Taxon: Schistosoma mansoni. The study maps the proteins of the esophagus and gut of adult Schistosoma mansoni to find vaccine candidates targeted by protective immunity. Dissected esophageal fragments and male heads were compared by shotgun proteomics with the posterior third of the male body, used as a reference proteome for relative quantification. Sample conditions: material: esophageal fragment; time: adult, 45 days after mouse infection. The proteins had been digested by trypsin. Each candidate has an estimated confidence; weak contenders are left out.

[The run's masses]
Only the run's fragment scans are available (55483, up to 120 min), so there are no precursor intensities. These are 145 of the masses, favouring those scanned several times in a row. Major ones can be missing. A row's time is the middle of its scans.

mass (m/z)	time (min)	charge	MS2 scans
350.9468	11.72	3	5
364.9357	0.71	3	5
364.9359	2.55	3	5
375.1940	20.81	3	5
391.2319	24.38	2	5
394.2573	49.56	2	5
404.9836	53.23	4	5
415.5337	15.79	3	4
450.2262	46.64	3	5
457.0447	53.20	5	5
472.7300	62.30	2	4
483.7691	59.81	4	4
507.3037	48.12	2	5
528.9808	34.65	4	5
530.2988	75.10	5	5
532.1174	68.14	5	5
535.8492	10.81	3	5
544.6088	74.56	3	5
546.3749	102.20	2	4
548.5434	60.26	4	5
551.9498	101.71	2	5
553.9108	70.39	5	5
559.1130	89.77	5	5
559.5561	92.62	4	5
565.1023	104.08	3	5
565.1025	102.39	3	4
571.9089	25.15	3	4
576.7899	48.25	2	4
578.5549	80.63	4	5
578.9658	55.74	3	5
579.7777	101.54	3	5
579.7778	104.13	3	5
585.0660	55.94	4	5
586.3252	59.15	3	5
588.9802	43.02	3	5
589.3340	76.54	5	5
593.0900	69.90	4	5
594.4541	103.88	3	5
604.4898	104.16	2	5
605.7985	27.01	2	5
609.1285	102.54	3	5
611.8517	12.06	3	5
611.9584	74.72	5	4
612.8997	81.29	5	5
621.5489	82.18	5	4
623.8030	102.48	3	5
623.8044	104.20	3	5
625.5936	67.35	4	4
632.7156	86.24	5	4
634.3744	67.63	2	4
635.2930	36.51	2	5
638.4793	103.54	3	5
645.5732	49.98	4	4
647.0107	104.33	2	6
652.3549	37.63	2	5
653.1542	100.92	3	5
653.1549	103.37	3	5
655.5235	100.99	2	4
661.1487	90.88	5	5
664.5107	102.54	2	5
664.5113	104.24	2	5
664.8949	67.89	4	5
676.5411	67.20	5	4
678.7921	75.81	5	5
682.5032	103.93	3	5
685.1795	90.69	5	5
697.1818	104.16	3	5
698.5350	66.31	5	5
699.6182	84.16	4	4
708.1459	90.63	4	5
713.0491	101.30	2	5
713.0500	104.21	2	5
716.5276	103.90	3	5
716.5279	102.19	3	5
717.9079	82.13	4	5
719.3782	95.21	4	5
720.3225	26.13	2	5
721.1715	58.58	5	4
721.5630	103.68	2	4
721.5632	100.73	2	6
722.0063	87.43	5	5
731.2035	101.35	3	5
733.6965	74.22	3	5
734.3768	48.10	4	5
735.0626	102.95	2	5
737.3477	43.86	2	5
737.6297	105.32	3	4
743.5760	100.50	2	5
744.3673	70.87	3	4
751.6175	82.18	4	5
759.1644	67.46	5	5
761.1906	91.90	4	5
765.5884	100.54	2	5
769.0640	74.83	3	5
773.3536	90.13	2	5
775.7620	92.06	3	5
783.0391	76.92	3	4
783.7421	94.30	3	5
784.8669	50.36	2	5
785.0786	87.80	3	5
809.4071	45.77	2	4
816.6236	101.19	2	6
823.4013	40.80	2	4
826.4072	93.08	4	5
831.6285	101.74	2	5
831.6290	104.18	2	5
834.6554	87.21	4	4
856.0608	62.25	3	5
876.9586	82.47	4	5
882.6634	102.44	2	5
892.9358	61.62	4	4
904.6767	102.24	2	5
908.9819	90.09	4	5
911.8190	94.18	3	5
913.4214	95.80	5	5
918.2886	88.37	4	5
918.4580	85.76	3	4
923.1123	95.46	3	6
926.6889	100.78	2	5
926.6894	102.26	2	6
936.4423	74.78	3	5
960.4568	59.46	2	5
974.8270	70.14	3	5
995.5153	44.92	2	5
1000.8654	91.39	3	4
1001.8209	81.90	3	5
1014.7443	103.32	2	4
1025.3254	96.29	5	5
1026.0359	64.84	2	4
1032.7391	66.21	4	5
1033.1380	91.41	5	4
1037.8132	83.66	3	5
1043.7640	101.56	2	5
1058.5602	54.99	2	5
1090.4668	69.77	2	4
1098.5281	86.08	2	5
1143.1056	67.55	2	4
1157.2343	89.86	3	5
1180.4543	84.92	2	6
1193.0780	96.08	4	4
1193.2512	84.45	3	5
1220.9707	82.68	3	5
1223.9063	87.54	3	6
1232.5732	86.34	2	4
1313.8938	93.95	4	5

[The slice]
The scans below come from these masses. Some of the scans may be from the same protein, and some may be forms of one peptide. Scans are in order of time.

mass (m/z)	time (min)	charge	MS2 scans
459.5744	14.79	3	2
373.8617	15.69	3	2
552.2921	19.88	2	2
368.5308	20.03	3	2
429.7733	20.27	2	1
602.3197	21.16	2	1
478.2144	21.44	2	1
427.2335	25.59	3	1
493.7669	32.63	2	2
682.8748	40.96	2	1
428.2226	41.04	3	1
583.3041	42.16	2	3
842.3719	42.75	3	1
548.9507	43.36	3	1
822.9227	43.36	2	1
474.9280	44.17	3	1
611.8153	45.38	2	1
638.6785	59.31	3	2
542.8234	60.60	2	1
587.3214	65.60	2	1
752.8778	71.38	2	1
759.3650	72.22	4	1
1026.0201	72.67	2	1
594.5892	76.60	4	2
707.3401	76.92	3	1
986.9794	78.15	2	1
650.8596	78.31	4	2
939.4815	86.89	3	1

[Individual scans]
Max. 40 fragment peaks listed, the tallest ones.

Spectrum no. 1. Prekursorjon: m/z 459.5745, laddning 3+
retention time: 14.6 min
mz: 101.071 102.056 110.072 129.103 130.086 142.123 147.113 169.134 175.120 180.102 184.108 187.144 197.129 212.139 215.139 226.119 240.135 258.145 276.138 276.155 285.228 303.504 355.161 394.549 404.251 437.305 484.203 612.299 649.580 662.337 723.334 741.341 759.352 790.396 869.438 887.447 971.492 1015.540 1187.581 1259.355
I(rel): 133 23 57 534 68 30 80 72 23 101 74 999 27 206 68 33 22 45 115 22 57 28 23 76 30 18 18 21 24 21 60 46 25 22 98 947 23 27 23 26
Peptide: TLM(ox)KPQEEKEK
P(correct): 0.99
Annotated peaks: {"101.071": "imm(Q)", "102.056": "imm(E)", "129.103": "y1-H2O", "130.086": "y1-NH3", "147.113": "y1", "187.144": "a2", "197.129": "b2-H2O", "215.139": "b2", "226.119": "PQ internal", "258.145": "y2-H2O", "276.138": "M(ox)K internal", "276.155": "y2", "355.161": "PQE internal", "404.251": "y3", "484.203": "PQEE internal", "612.299": "PQEEK internal", "662.337": "y5", "741.341": "PQEEKE internal", "790.396": "y6", "869.438": "y7-H2O", "887.447": "y7", "1015.540": "y8"}

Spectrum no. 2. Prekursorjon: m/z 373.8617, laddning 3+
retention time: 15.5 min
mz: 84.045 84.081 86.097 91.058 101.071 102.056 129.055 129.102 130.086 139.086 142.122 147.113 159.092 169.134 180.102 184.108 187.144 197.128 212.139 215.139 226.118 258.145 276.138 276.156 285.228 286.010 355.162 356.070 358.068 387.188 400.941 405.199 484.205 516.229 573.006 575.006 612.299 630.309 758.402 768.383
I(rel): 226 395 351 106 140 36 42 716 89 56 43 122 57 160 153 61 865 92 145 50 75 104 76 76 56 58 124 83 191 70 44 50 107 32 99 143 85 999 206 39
Relative to scan 1, the neutral mass is about 257.14 Da lighter. Shared peaks include scan 1's b2, y1 and y2. Moved by the same mass: that scan's y5 to 405.199 (y3 here), y7 to 630.309 (y5 here), y8 to 758.402 (y6 here).
Peptide: TLM(ox)KPQEEK
P(correct): 0.99
Annotated peaks: {"84.045": "imm(E-H2O)", "84.081": "imm(K-NH3)", "86.097": "imm(L/I)", "101.071": "imm(Q)", "102.056": "imm(E)", "129.102": "y1-H2O", "130.086": "y1-NH3", "147.113": "y1", "187.144": "a2", "197.128": "b2-H2O", "215.139": "b2", "226.118": "PQ internal", "258.145": "y2-H2O", "276.138": "M(ox)K internal", "276.156": "y2", "355.162": "PQE internal", "387.188": "y3-H2O", "405.199": "y3", "484.205": "PQEE internal", "516.229": "y4-NH3", "612.299": "y5-H2O", "630.309": "y5", "758.402": "y6"}

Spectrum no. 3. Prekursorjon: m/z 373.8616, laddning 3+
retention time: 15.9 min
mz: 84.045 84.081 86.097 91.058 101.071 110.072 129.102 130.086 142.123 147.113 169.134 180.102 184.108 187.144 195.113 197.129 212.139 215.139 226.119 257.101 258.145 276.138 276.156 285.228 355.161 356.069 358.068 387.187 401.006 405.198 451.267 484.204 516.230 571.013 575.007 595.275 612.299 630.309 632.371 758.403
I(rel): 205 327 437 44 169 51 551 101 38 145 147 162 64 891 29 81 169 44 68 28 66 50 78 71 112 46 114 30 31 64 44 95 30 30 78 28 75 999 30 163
Same precursor as scan 2 and at about the same time. Recurring here: that scan's b2, y1, y2, y3, y5 and y6.
Peptide: TLM(ox)KPQEEK
P(correct): 0.99
Annotated peaks: {"84.045": "imm(E-H2O)", "84.081": "imm(K-NH3)", "86.097": "imm(L/I)", "101.071": "imm(Q)", "129.102": "y1-H2O", "130.086": "y1-NH3", "147.113": "y1", "187.144": "a2", "197.129": "b2-H2O", "215.139": "b2", "226.119": "PQ internal", "258.145": "y2-H2O", "276.138": "M(ox)K internal", "276.156": "y2", "355.161": "PQE internal", "387.187": "y3-H2O", "405.198": "y3", "484.204": "PQEE internal", "516.230": "y4-NH3", "612.299": "y5-H2O", "630.309": "y5", "758.403": "y6"}

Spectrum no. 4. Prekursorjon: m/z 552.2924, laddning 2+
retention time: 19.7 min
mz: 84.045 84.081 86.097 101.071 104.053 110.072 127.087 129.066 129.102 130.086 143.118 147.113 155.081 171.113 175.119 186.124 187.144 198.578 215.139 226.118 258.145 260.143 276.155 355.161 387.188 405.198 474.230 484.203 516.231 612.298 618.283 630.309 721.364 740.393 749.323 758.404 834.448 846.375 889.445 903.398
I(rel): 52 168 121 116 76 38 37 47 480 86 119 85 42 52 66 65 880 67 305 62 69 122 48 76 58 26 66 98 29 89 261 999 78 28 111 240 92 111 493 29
Relative to scan 3, the neutral mass is about 15.99 Da lighter. Shared peaks include that scan's b2, y1, y2, y3, y5 and y6.
Peptide: TLMKPQEEK
P(correct): 0.99
Annotated peaks: {"84.045": "imm(E-H2O)", "84.081": "imm(K-NH3)", "86.097": "imm(L/I)", "101.071": "imm(Q)", "104.053": "imm(M)", "129.102": "y1-H2O", "130.086": "y1-NH3", "147.113": "y1", "187.144": "a2", "215.139": "b2", "226.118": "PQ internal", "258.145": "y2-H2O", "260.143": "MK internal", "276.155": "y2", "355.161": "PQE internal", "387.188": "y3-H2O", "405.198": "y3", "484.203": "PQEE internal", "516.231": "y4-NH3", "612.298": "y5-H2O", "630.309": "y5", "740.393": "y6-H2O", "758.404": "y6", "889.445": "y7"}

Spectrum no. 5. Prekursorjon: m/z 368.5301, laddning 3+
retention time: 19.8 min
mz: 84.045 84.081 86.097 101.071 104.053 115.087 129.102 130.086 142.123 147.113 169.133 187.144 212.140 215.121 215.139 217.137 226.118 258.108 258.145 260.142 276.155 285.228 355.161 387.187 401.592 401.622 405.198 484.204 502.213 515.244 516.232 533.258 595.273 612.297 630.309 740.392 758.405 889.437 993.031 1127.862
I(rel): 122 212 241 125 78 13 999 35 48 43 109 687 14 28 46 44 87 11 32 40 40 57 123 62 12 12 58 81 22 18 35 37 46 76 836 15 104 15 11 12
Same neutral mass as scan 4, at another charge and at about the same time. The peaks in common include scan 4's b2, y1, y2, y3, y5, y6 and y7.
Peptide: TLMKPQEEK
P(correct): 0.99
Annotated peaks: {"84.045": "imm(E-H2O)", "84.081": "imm(K-NH3)", "86.097": "imm(L/I)", "101.071": "imm(Q)", "104.053": "imm(M)", "129.102": "y1-H2O", "130.086": "y1-NH3", "147.113": "y1", "187.144": "a2", "215.139": "b2", "226.118": "PQ internal", "258.108": "QE internal", "258.145": "y2-H2O", "260.142": "MK internal", "276.155": "y2", "355.161": "PQE internal", "387.187": "y3-H2O", "405.198": "y3", "484.204": "PQEE internal", "515.244": "y4-H2O", "516.232": "y4-NH3", "533.258": "y4", "612.297": "y5-H2O", "630.309": "y5", "740.392": "y6-H2O", "758.405": "y6", "889.437": "y7"}

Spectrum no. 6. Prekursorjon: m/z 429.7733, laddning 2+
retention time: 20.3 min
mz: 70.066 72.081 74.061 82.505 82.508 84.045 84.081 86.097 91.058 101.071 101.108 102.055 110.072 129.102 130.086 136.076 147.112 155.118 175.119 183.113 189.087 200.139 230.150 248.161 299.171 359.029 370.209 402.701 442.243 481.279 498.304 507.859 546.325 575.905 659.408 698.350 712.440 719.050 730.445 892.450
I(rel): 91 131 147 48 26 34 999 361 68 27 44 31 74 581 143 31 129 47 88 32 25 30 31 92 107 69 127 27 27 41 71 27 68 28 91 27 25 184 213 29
Peptide: KAINALTK
P(correct): 0.99
Annotated peaks: {"74.061": "imm(T)", "84.081": "imm(K-NH3)", "86.097": "imm(L/I)", "101.108": "a1", "129.102": "y1-H2O", "130.086": "y1-NH3", "147.112": "y1", "183.113": "b2-NH3", "200.139": "b2", "230.150": "y2-H2O", "248.161": "y2", "299.171": "AIN internal", "370.209": "AINA internal", "481.279": "b5-NH3", "498.304": "b5", "546.325": "y5", "659.408": "y6", "712.440": "b7", "730.445": "y7"}

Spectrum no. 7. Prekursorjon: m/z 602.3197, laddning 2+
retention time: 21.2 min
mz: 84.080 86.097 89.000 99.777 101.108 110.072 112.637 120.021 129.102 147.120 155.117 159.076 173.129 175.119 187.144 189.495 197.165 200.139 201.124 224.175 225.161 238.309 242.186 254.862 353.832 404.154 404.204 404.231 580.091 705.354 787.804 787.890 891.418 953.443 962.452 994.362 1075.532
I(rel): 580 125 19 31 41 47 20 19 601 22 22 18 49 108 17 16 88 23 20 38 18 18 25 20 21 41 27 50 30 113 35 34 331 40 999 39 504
Peptide: KLQKDGSGNEK
P(correct): 0.30
Annotated peaks: {"84.080": "imm(K-NH3)", "86.097": "imm(L/I)", "101.108": "a1", "129.102": "y1-H2O", "224.175": "b2-H2O", "225.161": "b2-NH3", "242.186": "b2", "962.452": "y9", "1075.532": "y10"}

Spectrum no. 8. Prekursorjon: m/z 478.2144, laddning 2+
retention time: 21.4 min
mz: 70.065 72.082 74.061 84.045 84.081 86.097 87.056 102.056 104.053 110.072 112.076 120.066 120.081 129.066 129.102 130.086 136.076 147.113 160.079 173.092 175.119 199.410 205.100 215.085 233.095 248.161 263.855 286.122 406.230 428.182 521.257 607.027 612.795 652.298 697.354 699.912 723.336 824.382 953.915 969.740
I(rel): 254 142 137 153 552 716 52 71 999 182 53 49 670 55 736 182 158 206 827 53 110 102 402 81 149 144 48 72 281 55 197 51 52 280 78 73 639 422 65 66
Peptide: MTAMDSATK
P(correct): 0.99
Annotated peaks: {"74.061": "imm(T)", "84.081": "imm(K-NH3)", "104.053": "imm(M)", "129.102": "y1-H2O", "130.086": "y1-NH3", "147.113": "y1", "173.092": "TA internal", "205.100": "a2", "215.085": "b2-H2O", "233.095": "b2", "248.161": "y2", "286.122": "b3-H2O", "406.230": "y4", "521.257": "y5", "652.298": "y6", "723.336": "y7", "824.382": "y8"}

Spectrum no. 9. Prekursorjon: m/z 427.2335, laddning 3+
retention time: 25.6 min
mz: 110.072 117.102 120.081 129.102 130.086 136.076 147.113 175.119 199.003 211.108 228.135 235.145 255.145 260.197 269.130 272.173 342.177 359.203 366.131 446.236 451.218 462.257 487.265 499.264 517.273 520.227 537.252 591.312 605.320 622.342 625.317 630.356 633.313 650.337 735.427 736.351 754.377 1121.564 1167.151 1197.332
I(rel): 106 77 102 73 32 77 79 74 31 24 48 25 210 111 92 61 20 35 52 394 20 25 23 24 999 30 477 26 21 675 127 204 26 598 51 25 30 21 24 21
Peptide: HRENLLASSPR
P(correct): 0.99
Annotated peaks: {"110.072": "imm(H)", "175.119": "y1", "228.135": "NL internal", "255.145": "y2-NH3", "269.130": "b4^2", "272.173": "y2", "342.177": "y3-NH3", "359.203": "y3", "446.236": "y4", "499.264": "y5-H2O", "517.273": "y5", "520.227": "b4-NH3", "537.252": "b4", "622.342": "a5", "630.356": "y6", "633.313": "b5-NH3", "650.337": "b5"}

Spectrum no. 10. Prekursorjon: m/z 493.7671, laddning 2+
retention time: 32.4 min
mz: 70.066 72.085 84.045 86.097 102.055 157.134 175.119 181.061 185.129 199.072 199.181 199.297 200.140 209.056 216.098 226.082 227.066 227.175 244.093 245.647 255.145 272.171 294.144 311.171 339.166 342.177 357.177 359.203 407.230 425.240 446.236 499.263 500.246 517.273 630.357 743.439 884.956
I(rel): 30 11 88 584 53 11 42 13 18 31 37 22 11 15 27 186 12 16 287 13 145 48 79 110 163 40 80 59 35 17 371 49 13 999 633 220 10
Compared with scan 9, this peptide measures about 293.16 Da lighter. Recurring here: that scan's y1, y2, y3, y4, y5 and y6. Shifted by that mass: that scan's b4 to 244.093 (b2 here), b5 to 357.177 (b3 here).
Peptide: ENLLASSPR
P(correct): 0.99
Annotated peaks: {"70.066": "imm(P)", "84.045": "imm(E-H2O)", "86.097": "imm(L/I)", "102.055": "a1", "157.134": "LA-CO internal", "175.119": "y1", "185.129": "LA internal", "199.181": "LL-CO internal", "216.098": "a2", "226.082": "b2-H2O", "227.066": "b2-NH3", "227.175": "LL internal", "244.093": "b2", "255.145": "y2-NH3", "272.171": "y2", "339.166": "b3-H2O", "342.177": "y3-NH3", "357.177": "b3", "359.203": "y3", "446.236": "y4", "499.263": "y5-H2O", "500.246": "y5-NH3", "517.273": "y5", "630.357": "y6", "743.439": "y7"}

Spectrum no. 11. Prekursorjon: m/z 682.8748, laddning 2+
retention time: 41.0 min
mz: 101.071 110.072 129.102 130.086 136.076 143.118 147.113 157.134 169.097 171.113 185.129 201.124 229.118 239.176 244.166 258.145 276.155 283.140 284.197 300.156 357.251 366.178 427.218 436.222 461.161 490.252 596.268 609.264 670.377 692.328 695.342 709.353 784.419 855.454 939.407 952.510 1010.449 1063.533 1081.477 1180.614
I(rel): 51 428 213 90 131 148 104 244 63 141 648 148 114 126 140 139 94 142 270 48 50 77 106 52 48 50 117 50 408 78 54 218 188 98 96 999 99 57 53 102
Peptide: IAVEPANPSELPK
P(correct): 0.99
Annotated peaks: {"129.102": "y1-H2O", "130.086": "y1-NH3", "143.118": "AV-CO internal", "147.113": "y1", "157.134": "a2", "169.097": "PA internal", "171.113": "AV internal", "185.129": "b2", "201.124": "VE-CO internal", "229.118": "VE internal", "244.166": "y2", "283.140": "PAN internal", "284.197": "b3", "300.156": "AVE internal", "357.251": "y3", "427.218": "PSEL internal", "596.268": "PANPSE internal", "670.377": "y6", "784.419": "y7", "855.454": "y8", "952.510": "y9", "1063.533": "y10-H2O", "1180.614": "y11"}

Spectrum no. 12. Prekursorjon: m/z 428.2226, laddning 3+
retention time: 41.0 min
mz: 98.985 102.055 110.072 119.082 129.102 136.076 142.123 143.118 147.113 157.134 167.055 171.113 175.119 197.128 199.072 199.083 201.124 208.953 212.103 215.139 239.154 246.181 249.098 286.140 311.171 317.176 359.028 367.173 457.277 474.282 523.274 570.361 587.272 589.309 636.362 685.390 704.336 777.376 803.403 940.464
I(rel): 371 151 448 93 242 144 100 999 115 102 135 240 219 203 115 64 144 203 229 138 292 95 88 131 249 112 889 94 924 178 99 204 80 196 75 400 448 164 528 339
Peptide: LTQHVDDLWR
P(correct): 0.99
Annotated peaks: {"110.072": "imm(H)", "175.119": "y1", "197.128": "b2-H2O", "215.139": "b2", "367.173": "TQH internal", "474.282": "y3", "589.309": "y4", "704.336": "y5", "803.403": "y6", "940.464": "y7"}

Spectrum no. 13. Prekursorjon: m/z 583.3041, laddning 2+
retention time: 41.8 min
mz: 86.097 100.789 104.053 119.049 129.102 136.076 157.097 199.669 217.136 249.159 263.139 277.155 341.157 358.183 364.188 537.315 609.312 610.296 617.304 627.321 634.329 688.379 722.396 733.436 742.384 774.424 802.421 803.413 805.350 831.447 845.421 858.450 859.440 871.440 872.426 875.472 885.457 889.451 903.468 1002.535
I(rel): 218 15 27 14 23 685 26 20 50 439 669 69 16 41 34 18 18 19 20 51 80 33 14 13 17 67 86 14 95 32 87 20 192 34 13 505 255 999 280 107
Peptide: YLSNRPATPF
P(correct): 0.99
Annotated peaks: {"86.097": "imm(L/I)", "136.076": "imm(Y)", "249.159": "a2", "263.139": "y2", "277.155": "b2", "358.183": "SNR internal", "364.188": "b3", "617.304": "b5-NH3", "634.329": "b5", "688.379": "y6", "774.424": "a7", "802.421": "b7", "871.440": "y8-H2O", "872.426": "y8-NH3", "875.472": "a8", "885.457": "b8-H2O", "889.451": "y8", "903.468": "b8", "1002.535": "y9"}

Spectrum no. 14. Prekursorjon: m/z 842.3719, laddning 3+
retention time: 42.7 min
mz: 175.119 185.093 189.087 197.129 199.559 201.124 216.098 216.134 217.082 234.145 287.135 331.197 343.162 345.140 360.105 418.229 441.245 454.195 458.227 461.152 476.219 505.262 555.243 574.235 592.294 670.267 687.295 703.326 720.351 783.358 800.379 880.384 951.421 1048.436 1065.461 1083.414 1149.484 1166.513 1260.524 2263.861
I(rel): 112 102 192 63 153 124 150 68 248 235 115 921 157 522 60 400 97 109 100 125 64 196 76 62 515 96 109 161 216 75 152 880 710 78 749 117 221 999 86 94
Peptide: SEQLNDLTEDDVTNAC(cam)QSSSPSK
P(correct): 0.99
Annotated peaks: {"185.093": "SP internal", "189.087": "a2", "201.124": "VT internal", "216.098": "TN internal", "216.134": "y2-H2O", "217.082": "b2", "234.145": "y2", "287.135": "TNA internal", "331.197": "y3", "343.162": "LND internal", "345.140": "b3", "360.105": "EDD internal", "418.229": "y4", "458.227": "b4", "461.152": "TEDD internal", "505.262": "y5", "555.243": "b5-NH3", "592.294": "y6", "670.267": "b6-NH3", "687.295": "b6", "703.326": "y7-NH3", "720.351": "y7", "783.358": "b7-NH3", "800.379": "b7", "880.384": "y8", "951.421": "y9", "1048.436": "y10-NH3", "1065.461": "y10", "1149.484": "y11-NH3", "1166.513": "y11", "1260.524": "b11"}

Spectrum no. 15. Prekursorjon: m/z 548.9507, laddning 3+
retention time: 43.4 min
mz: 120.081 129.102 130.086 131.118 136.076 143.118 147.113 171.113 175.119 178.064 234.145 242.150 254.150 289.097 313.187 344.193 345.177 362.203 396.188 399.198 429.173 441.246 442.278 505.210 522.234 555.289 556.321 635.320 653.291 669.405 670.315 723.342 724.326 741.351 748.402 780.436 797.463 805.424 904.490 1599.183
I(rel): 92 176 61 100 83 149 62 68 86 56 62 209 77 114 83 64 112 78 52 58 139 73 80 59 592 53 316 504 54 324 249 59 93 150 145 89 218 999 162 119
Peptide: LQAQNDAVGLIC(cam)QSK
P(correct): 0.99
Annotated peaks: {"129.102": "y1-H2O", "130.086": "y1-NH3", "143.118": "AV-CO internal", "147.113": "y1", "171.113": "AV internal", "234.145": "y2", "242.150": "b2", "289.097": "C(cam)Q internal", "313.187": "b3", "344.193": "y3-H2O", "345.177": "y3-NH3", "362.203": "y3", "429.173": "AQND internal", "441.246": "b4", "505.210": "y4-NH3", "522.234": "y4", "555.289": "b5", "635.320": "y5", "653.291": "b6-NH3", "670.315": "b6", "723.342": "b7-H2O", "724.326": "b7-NH3", "741.351": "b7", "748.402": "y6", "805.424": "y7", "904.490": "y8"}
Likely also present: EGIQINGPLR [z=2] - y1 175.119, y4 442.278, y5 556.321, y6 669.405, y7 797.463

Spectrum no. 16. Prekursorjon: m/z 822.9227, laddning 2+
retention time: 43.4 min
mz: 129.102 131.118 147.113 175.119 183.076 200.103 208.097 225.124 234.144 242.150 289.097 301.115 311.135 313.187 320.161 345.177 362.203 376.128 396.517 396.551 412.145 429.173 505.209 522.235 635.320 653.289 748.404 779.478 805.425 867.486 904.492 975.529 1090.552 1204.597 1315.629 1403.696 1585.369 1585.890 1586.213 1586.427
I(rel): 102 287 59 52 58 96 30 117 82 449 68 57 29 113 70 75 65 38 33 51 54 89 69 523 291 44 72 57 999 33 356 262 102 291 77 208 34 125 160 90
The same neutral mass as scan 15, at another charge and at about the same time. The peaks in common include that scan's y1, y2, y3, y4, y5, y6, y7 and y8.
Peptide: LQAQNDAVGLIC(cam)QSK
P(correct): 0.99
Annotated peaks: {"129.102": "y1-H2O", "147.113": "y1", "200.103": "QA internal", "225.124": "b2-NH3", "234.144": "y2", "242.150": "b2", "289.097": "C(cam)Q internal", "301.115": "NDA internal", "313.187": "b3", "345.177": "y3-NH3", "362.203": "y3", "376.128": "C(cam)QS internal", "429.173": "AQND internal", "505.209": "y4-NH3", "522.235": "y4", "635.320": "y5", "653.289": "b6-NH3", "748.404": "y6", "805.425": "y7", "904.492": "y8", "975.529": "y9", "1090.552": "y10", "1204.597": "y11", "1315.629": "y12-NH3", "1403.696": "y13"}

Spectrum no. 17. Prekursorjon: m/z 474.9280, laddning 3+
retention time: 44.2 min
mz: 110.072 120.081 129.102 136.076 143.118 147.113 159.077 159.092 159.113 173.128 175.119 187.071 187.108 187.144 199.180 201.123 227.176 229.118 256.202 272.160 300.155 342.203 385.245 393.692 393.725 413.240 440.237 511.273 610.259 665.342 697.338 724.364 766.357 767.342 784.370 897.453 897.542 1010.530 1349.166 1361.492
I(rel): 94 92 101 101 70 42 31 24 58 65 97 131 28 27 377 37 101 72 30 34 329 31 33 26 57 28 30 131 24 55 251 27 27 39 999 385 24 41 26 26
Peptide: ILDALISGEAHQR
P(correct): 0.99
Annotated peaks: {"110.072": "imm(H)", "159.077": "DA-CO internal", "173.128": "IS-CO internal", "175.119": "y1", "187.071": "DA internal", "199.180": "a2", "201.123": "IS internal", "227.176": "b2", "229.118": "LD internal", "300.155": "LDA internal", "342.203": "b3", "385.245": "a4", "413.240": "b4", "440.237": "y3", "511.273": "y4", "697.338": "y6", "766.357": "y7-H2O", "767.342": "y7-NH3", "784.370": "y7", "897.453": "y8", "1010.530": "y9"}

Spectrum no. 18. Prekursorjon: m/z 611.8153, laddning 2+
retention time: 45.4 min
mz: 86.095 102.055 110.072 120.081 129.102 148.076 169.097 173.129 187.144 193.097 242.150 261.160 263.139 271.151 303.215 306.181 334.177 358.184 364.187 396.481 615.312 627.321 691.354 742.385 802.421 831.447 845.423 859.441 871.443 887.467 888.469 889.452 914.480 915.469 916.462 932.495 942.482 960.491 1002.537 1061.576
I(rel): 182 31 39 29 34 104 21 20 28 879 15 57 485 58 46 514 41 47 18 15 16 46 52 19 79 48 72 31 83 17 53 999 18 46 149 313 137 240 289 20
Relative to scan 13, this peptide measures about 57.02 Da heavier. Shared peaks include scan 13's y2, y8 and y9. Shifted by that mass: that scan's b2 to 334.177, b5 to 691.354, b7 to 859.441, b8 to 960.491.
Peptide: (cam)-YLSNRPATPF
P(correct): 0.90
Annotated peaks: {"86.095": "imm(L/I)", "120.081": "imm(F)", "148.076": "y1-H2O", "169.097": "PA internal", "193.097": "a1", "263.139": "y2", "271.151": "NR internal", "306.181": "a2", "334.177": "b2", "358.184": "SNR internal", "364.187": "y3", "691.354": "b5", "802.421": "y7", "831.447": "a7", "859.441": "b7", "871.443": "y8-H2O", "889.452": "y8", "932.495": "a8", "942.482": "b8-H2O", "960.491": "b8", "1002.537": "y9"}

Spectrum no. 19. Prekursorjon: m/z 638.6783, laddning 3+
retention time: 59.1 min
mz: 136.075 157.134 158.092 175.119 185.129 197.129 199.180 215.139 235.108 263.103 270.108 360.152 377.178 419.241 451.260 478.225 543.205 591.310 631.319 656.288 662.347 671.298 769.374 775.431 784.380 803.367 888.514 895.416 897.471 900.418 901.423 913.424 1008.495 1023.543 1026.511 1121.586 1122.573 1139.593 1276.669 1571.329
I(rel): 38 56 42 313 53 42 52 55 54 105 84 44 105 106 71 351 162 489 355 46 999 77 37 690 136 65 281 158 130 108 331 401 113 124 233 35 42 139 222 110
Peptide: EIKPSENDLLIAITSDR
P(correct): 0.99
Annotated peaks: {"157.134": "IA-CO internal", "158.092": "y1-NH3", "175.119": "y1", "185.129": "IA internal", "215.139": "a2", "360.152": "y3-NH3", "377.178": "y3", "478.225": "y4", "543.205": "PSEND internal", "591.310": "y5", "656.288": "PSENDL internal", "662.347": "y6", "775.431": "y7", "888.514": "y8", "895.416": "b8-H2O", "913.424": "b8", "1008.495": "b9-H2O", "1026.511": "b9", "1121.586": "b10-H2O", "1122.573": "b10-NH3", "1139.593": "b10"}
Likely also present: FDIPGDPDFPR [z=2] - b2 263.103, y3 419.241, y5 631.319, y7 803.367, y8 900.418

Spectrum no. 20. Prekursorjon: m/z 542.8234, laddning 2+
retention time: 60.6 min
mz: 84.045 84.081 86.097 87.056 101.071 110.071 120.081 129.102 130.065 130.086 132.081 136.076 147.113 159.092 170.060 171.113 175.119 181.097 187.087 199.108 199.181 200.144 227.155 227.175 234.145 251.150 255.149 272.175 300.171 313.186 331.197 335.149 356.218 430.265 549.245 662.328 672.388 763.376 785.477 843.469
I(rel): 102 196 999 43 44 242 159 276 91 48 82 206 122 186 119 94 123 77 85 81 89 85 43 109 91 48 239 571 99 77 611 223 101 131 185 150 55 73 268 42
Peptide: WIILEVPSK
P(correct): 0.99
Annotated peaks: {"84.045": "imm(E-H2O)", "84.081": "imm(K-NH3)", "86.097": "imm(L/I)", "129.102": "y1-H2O", "130.086": "y1-NH3", "147.113": "y1", "159.092": "imm(W)", "199.181": "II-CO internal", "227.175": "II internal", "234.145": "y2", "272.175": "a2", "300.171": "b2", "313.186": "y3-H2O", "331.197": "y3", "356.218": "ILE internal", "430.265": "y4", "672.388": "y6", "785.477": "y7"}

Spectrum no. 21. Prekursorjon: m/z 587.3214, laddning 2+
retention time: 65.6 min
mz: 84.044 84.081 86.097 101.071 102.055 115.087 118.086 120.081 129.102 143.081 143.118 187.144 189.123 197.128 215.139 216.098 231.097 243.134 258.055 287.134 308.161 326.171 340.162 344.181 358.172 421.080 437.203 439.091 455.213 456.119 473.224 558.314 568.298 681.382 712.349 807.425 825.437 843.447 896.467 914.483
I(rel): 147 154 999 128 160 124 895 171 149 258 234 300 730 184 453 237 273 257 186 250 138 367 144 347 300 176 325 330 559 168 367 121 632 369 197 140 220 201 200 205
Peptide: ELTEIISGAAAV
P(correct): 0.99
Annotated peaks: {"84.044": "imm(E-H2O)", "86.097": "imm(L/I)", "102.055": "a1", "115.087": "AA-CO internal", "118.086": "y1", "143.081": "AA internal", "189.123": "y2", "215.139": "a2", "216.098": "SGA internal", "231.097": "TE internal", "243.134": "b2", "287.134": "SGAA internal", "326.171": "b3-H2O", "344.181": "b3", "455.213": "b4-H2O", "473.224": "b4", "568.298": "b5-H2O", "681.382": "b6-H2O", "825.437": "b8-H2O", "843.447": "b8", "896.467": "b9-H2O", "914.483": "b9"}

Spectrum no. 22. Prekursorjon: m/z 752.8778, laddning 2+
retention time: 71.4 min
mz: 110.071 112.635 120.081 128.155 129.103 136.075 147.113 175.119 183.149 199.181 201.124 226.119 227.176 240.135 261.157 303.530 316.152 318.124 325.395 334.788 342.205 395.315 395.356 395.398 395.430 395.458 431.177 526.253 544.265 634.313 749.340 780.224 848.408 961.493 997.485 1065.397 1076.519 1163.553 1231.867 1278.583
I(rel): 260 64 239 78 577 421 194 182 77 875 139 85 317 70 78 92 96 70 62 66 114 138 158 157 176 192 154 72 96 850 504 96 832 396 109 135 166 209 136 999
Peptide: LLDSDIVDIWC(cam)R
P(correct): 0.99
Annotated peaks: {"175.119": "y1", "199.181": "a2", "227.176": "b2", "316.152": "LDS internal", "318.124": "y2-NH3", "342.205": "b3", "431.177": "LDSD internal", "526.253": "b5-H2O", "544.265": "b5", "634.313": "y4", "749.340": "y5", "848.408": "y6", "961.493": "y7", "1076.519": "y8", "1163.553": "y9", "1278.583": "y10"}

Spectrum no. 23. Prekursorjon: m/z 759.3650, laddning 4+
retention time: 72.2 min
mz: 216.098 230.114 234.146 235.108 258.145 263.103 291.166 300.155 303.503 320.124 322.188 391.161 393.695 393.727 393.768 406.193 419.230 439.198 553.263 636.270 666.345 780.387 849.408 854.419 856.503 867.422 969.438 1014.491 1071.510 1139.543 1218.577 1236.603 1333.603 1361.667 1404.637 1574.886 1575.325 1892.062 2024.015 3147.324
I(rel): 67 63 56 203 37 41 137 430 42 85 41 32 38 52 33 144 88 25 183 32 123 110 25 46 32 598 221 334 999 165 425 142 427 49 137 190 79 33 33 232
Peptide: unidentified

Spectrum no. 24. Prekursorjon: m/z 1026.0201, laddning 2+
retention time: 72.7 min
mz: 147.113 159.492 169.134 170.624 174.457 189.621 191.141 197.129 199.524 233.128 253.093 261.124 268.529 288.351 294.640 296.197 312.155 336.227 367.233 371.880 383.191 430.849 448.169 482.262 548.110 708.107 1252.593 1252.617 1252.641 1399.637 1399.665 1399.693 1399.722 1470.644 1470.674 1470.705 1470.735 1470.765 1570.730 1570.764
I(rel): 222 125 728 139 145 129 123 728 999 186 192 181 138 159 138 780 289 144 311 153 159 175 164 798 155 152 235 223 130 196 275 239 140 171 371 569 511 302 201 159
Peptide: VADPVVAFC(cam)ETVVETSSLK
P(correct): 0.90
Annotated peaks: {"147.113": "y1", "383.191": "b4", "482.262": "b5", "1252.617": "y11", "1399.665": "y12", "1470.705": "y13"}

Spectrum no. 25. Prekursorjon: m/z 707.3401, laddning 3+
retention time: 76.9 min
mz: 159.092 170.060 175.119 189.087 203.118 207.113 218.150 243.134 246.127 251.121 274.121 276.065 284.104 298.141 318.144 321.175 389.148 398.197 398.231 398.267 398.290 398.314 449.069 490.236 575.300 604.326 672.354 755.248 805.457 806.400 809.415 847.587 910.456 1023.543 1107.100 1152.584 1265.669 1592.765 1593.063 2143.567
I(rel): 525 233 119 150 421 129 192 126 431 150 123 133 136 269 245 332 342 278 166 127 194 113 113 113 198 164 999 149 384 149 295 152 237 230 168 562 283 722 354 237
Peptide: TSFMDC(cam)LIELTHPDIEAK
P(correct): 0.99
Annotated peaks: {"189.087": "b2", "218.150": "y2", "318.144": "b3-H2O", "389.148": "DC(cam)L internal", "575.300": "y5", "672.354": "y6", "809.415": "y7", "910.456": "y8", "1023.543": "y9", "1152.584": "y10", "1265.669": "y11"}

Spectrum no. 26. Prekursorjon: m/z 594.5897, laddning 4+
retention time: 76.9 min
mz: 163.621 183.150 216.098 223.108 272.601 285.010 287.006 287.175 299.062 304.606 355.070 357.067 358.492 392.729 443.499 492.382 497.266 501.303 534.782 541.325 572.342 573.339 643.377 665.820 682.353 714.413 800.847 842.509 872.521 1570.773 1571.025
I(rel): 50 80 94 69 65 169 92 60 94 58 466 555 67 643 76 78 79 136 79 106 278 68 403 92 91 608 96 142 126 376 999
Peptide: no reliable match

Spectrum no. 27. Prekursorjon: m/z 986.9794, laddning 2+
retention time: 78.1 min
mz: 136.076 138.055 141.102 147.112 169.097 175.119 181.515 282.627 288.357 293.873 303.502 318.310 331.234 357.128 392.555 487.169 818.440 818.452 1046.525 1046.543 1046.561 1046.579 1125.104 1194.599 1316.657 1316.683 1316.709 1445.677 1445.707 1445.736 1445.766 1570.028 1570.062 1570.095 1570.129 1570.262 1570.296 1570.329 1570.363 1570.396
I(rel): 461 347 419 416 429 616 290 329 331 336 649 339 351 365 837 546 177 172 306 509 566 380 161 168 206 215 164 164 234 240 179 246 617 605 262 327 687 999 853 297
Peptide: APTEEEGNVIDNLMEALK
P(correct): 0.90
Annotated peaks: {"141.102": "a2", "147.112": "y1", "169.097": "b2", "331.234": "y3", "818.440": "y7", "1046.561": "y9", "1316.683": "y12", "1445.736": "y13"}

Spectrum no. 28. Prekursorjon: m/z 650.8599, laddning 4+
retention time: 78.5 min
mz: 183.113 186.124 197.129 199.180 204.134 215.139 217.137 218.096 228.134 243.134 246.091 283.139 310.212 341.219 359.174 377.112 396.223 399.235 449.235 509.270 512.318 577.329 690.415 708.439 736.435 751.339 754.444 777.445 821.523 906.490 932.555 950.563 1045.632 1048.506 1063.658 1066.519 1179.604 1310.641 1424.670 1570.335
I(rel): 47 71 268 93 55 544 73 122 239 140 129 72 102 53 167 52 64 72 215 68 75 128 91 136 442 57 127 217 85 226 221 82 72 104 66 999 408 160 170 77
Peptide: EILNGKVPVLLNMIC(cam)ESLKGSTGK
P(correct): 0.99
Annotated peaks: {"186.124": "y2-H2O", "197.129": "VP internal", "204.134": "y2", "215.139": "a2", "218.096": "NM-CO internal", "228.134": "LN internal", "243.134": "b2", "246.091": "NM internal", "310.212": "PVL internal", "341.219": "ILN internal", "359.174": "LNM internal", "377.112": "C(cam)ES internal", "399.235": "NGKV internal", "449.235": "y5", "509.270": "b5-H2O", "577.329": "y6", "690.415": "y7", "736.435": "b7-H2O", "754.444": "b7", "777.445": "y8", "906.490": "y9", "932.555": "b9-H2O", "950.563": "b9", "1045.632": "b10-H2O", "1048.506": "y10-H2O", "1063.658": "b10", "1066.519": "y10", "1179.604": "y11", "1310.641": "y12"}

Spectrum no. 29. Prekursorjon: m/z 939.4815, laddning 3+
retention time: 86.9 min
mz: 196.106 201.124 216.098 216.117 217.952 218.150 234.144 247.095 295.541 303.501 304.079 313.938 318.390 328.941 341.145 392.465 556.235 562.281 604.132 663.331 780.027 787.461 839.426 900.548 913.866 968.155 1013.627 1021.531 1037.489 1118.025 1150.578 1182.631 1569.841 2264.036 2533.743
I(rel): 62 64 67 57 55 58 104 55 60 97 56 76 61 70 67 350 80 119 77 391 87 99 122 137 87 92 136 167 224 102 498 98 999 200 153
Peptide: NPENTIGLLSLANTEVLC(cam)TLTNDVSK
P(correct): 0.90
Annotated peaks: {"234.144": "y2", "341.145": "b3", "556.235": "b5", "562.281": "y5", "663.331": "y6", "839.426": "b8", "1021.531": "b10-H2O", "1037.489": "y9", "1150.578": "y10"}

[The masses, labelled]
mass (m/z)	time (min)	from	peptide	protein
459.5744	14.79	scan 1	TLM(ox)KPQEEKEK	GST28
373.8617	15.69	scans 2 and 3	TLM(ox)KPQEEK	GST28
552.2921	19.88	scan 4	TLMKPQEEK	GST28
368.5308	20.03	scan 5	TLMKPQEEK	GST28
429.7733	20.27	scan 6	KAINALTK	26S proteasome non-ATPase regulatory subunit 4 (O17453)
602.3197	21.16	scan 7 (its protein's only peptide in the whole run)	KLQKDGSGNEK (only a guess)	G_PROTEIN_RECEP_F1_2 domain-containing protein (G4VAR9), if the peptide is right (rests on one peptide)
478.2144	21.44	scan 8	MTAMDSATK	F-ATPase gamma subunit (G4LVB6)
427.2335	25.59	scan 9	HRENLLASSPR	GST28
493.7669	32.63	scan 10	ENLLASSPR	GST28
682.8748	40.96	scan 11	IAVEPANPSELPK	116 kDa U5 small nuclear ribonucleoprotein component (A0A3Q0KJE0)
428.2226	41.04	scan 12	LTQHVDDLWR	Centromere/kinetochore protein zw10 homolog (A0A5K4EZM8)
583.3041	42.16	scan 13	YLSNRPATPF	GST28
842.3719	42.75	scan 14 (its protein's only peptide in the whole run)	SEQLNDLTEDDVTNAC(cam)QSSSPSK	CR032 protein (A0A146MI62) (rests on one peptide)
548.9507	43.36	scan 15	LQAQNDAVGLIC(cam)QSK	26S proteasome non-ATPase regulatory subunit 4 (O17453)
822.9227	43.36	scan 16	LQAQNDAVGLIC(cam)QSK	26S proteasome non-ATPase regulatory subunit 4 (O17453)
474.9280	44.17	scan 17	ILDALISGEAHQR	116 kDa U5 small nuclear ribonucleoprotein component (A0A3Q0KJE0)
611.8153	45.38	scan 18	(cam)-YLSNRPATPF	GST28
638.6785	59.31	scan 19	EIKPSENDLLIAITSDR	F-ATPase gamma subunit (G4LVB6)
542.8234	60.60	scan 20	WIILEVPSK	Centromere/kinetochore protein zw10 homolog (A0A5K4EZM8)
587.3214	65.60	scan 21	ELTEIISGAAAV	F-ATPase gamma subunit (G4LVB6)
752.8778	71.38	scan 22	LLDSDIVDIWC(cam)R	Translational activator gcn1-related (A0A3Q0KMA0)
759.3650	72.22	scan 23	unknown	-
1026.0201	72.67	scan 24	VADPVVAFC(cam)ETVVETSSLK	116 kDa U5 small nuclear ribonucleoprotein component (A0A3Q0KJE0)
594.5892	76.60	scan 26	unknown	-
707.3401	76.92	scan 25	TSFMDC(cam)LIELTHPDIEAK	116 kDa U5 small nuclear ribonucleoprotein component (A0A3Q0KJE0)
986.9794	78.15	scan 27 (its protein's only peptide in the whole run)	APTEEEGNVIDNLMEALK	SmDia (rests on one peptide)
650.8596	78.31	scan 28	EILNGKVPVLLNMIC(cam)ESLKGSTGK	GST28
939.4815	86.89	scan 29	NPENTIGLLSLANTEVLC(cam)TLTNDVSK	26S proteasome non-ATPase regulatory subunit 4 (O17453)

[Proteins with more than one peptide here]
- Scans 1, 2, 3, 4, 5, 9, 10, 13, 18 and 28: 6 peptides of Glutathione S-transferase class-mu 28 kDa isozyme (GST28, P09792). These scans cover residues 112-122, 126-149, 188-198 and 202-211 of its 211 residues.
- Scans 6, 15, 16 and 29: 3 peptides of 26S proteasome non-ATPase regulatory subunit 4 (O17453). These scans cover residues 26-40, 44-69 and 393-400 of its 420 residues.
- Scans 8, 19 and 21: 3 peptides of F-ATPase gamma subunit (G4LVB6). These scans cover residues 79-95, 249-257 and 281-292 of its 292 residues.
- Scans 11, 17, 24 and 25: 4 peptides of 116 kDa U5 small nuclear ribonucleoprotein component (A0A3Q0KJE0). These scans cover residues 146-163, 600-612, 665-683 and 801-813 of its 982 residues.
- Scans 12 and 20: 2 peptides of Centromere/kinetochore protein zw10 homolog (A0A5K4EZM8). These scans cover residues 214-223 and 225-233 of its 1090 residues.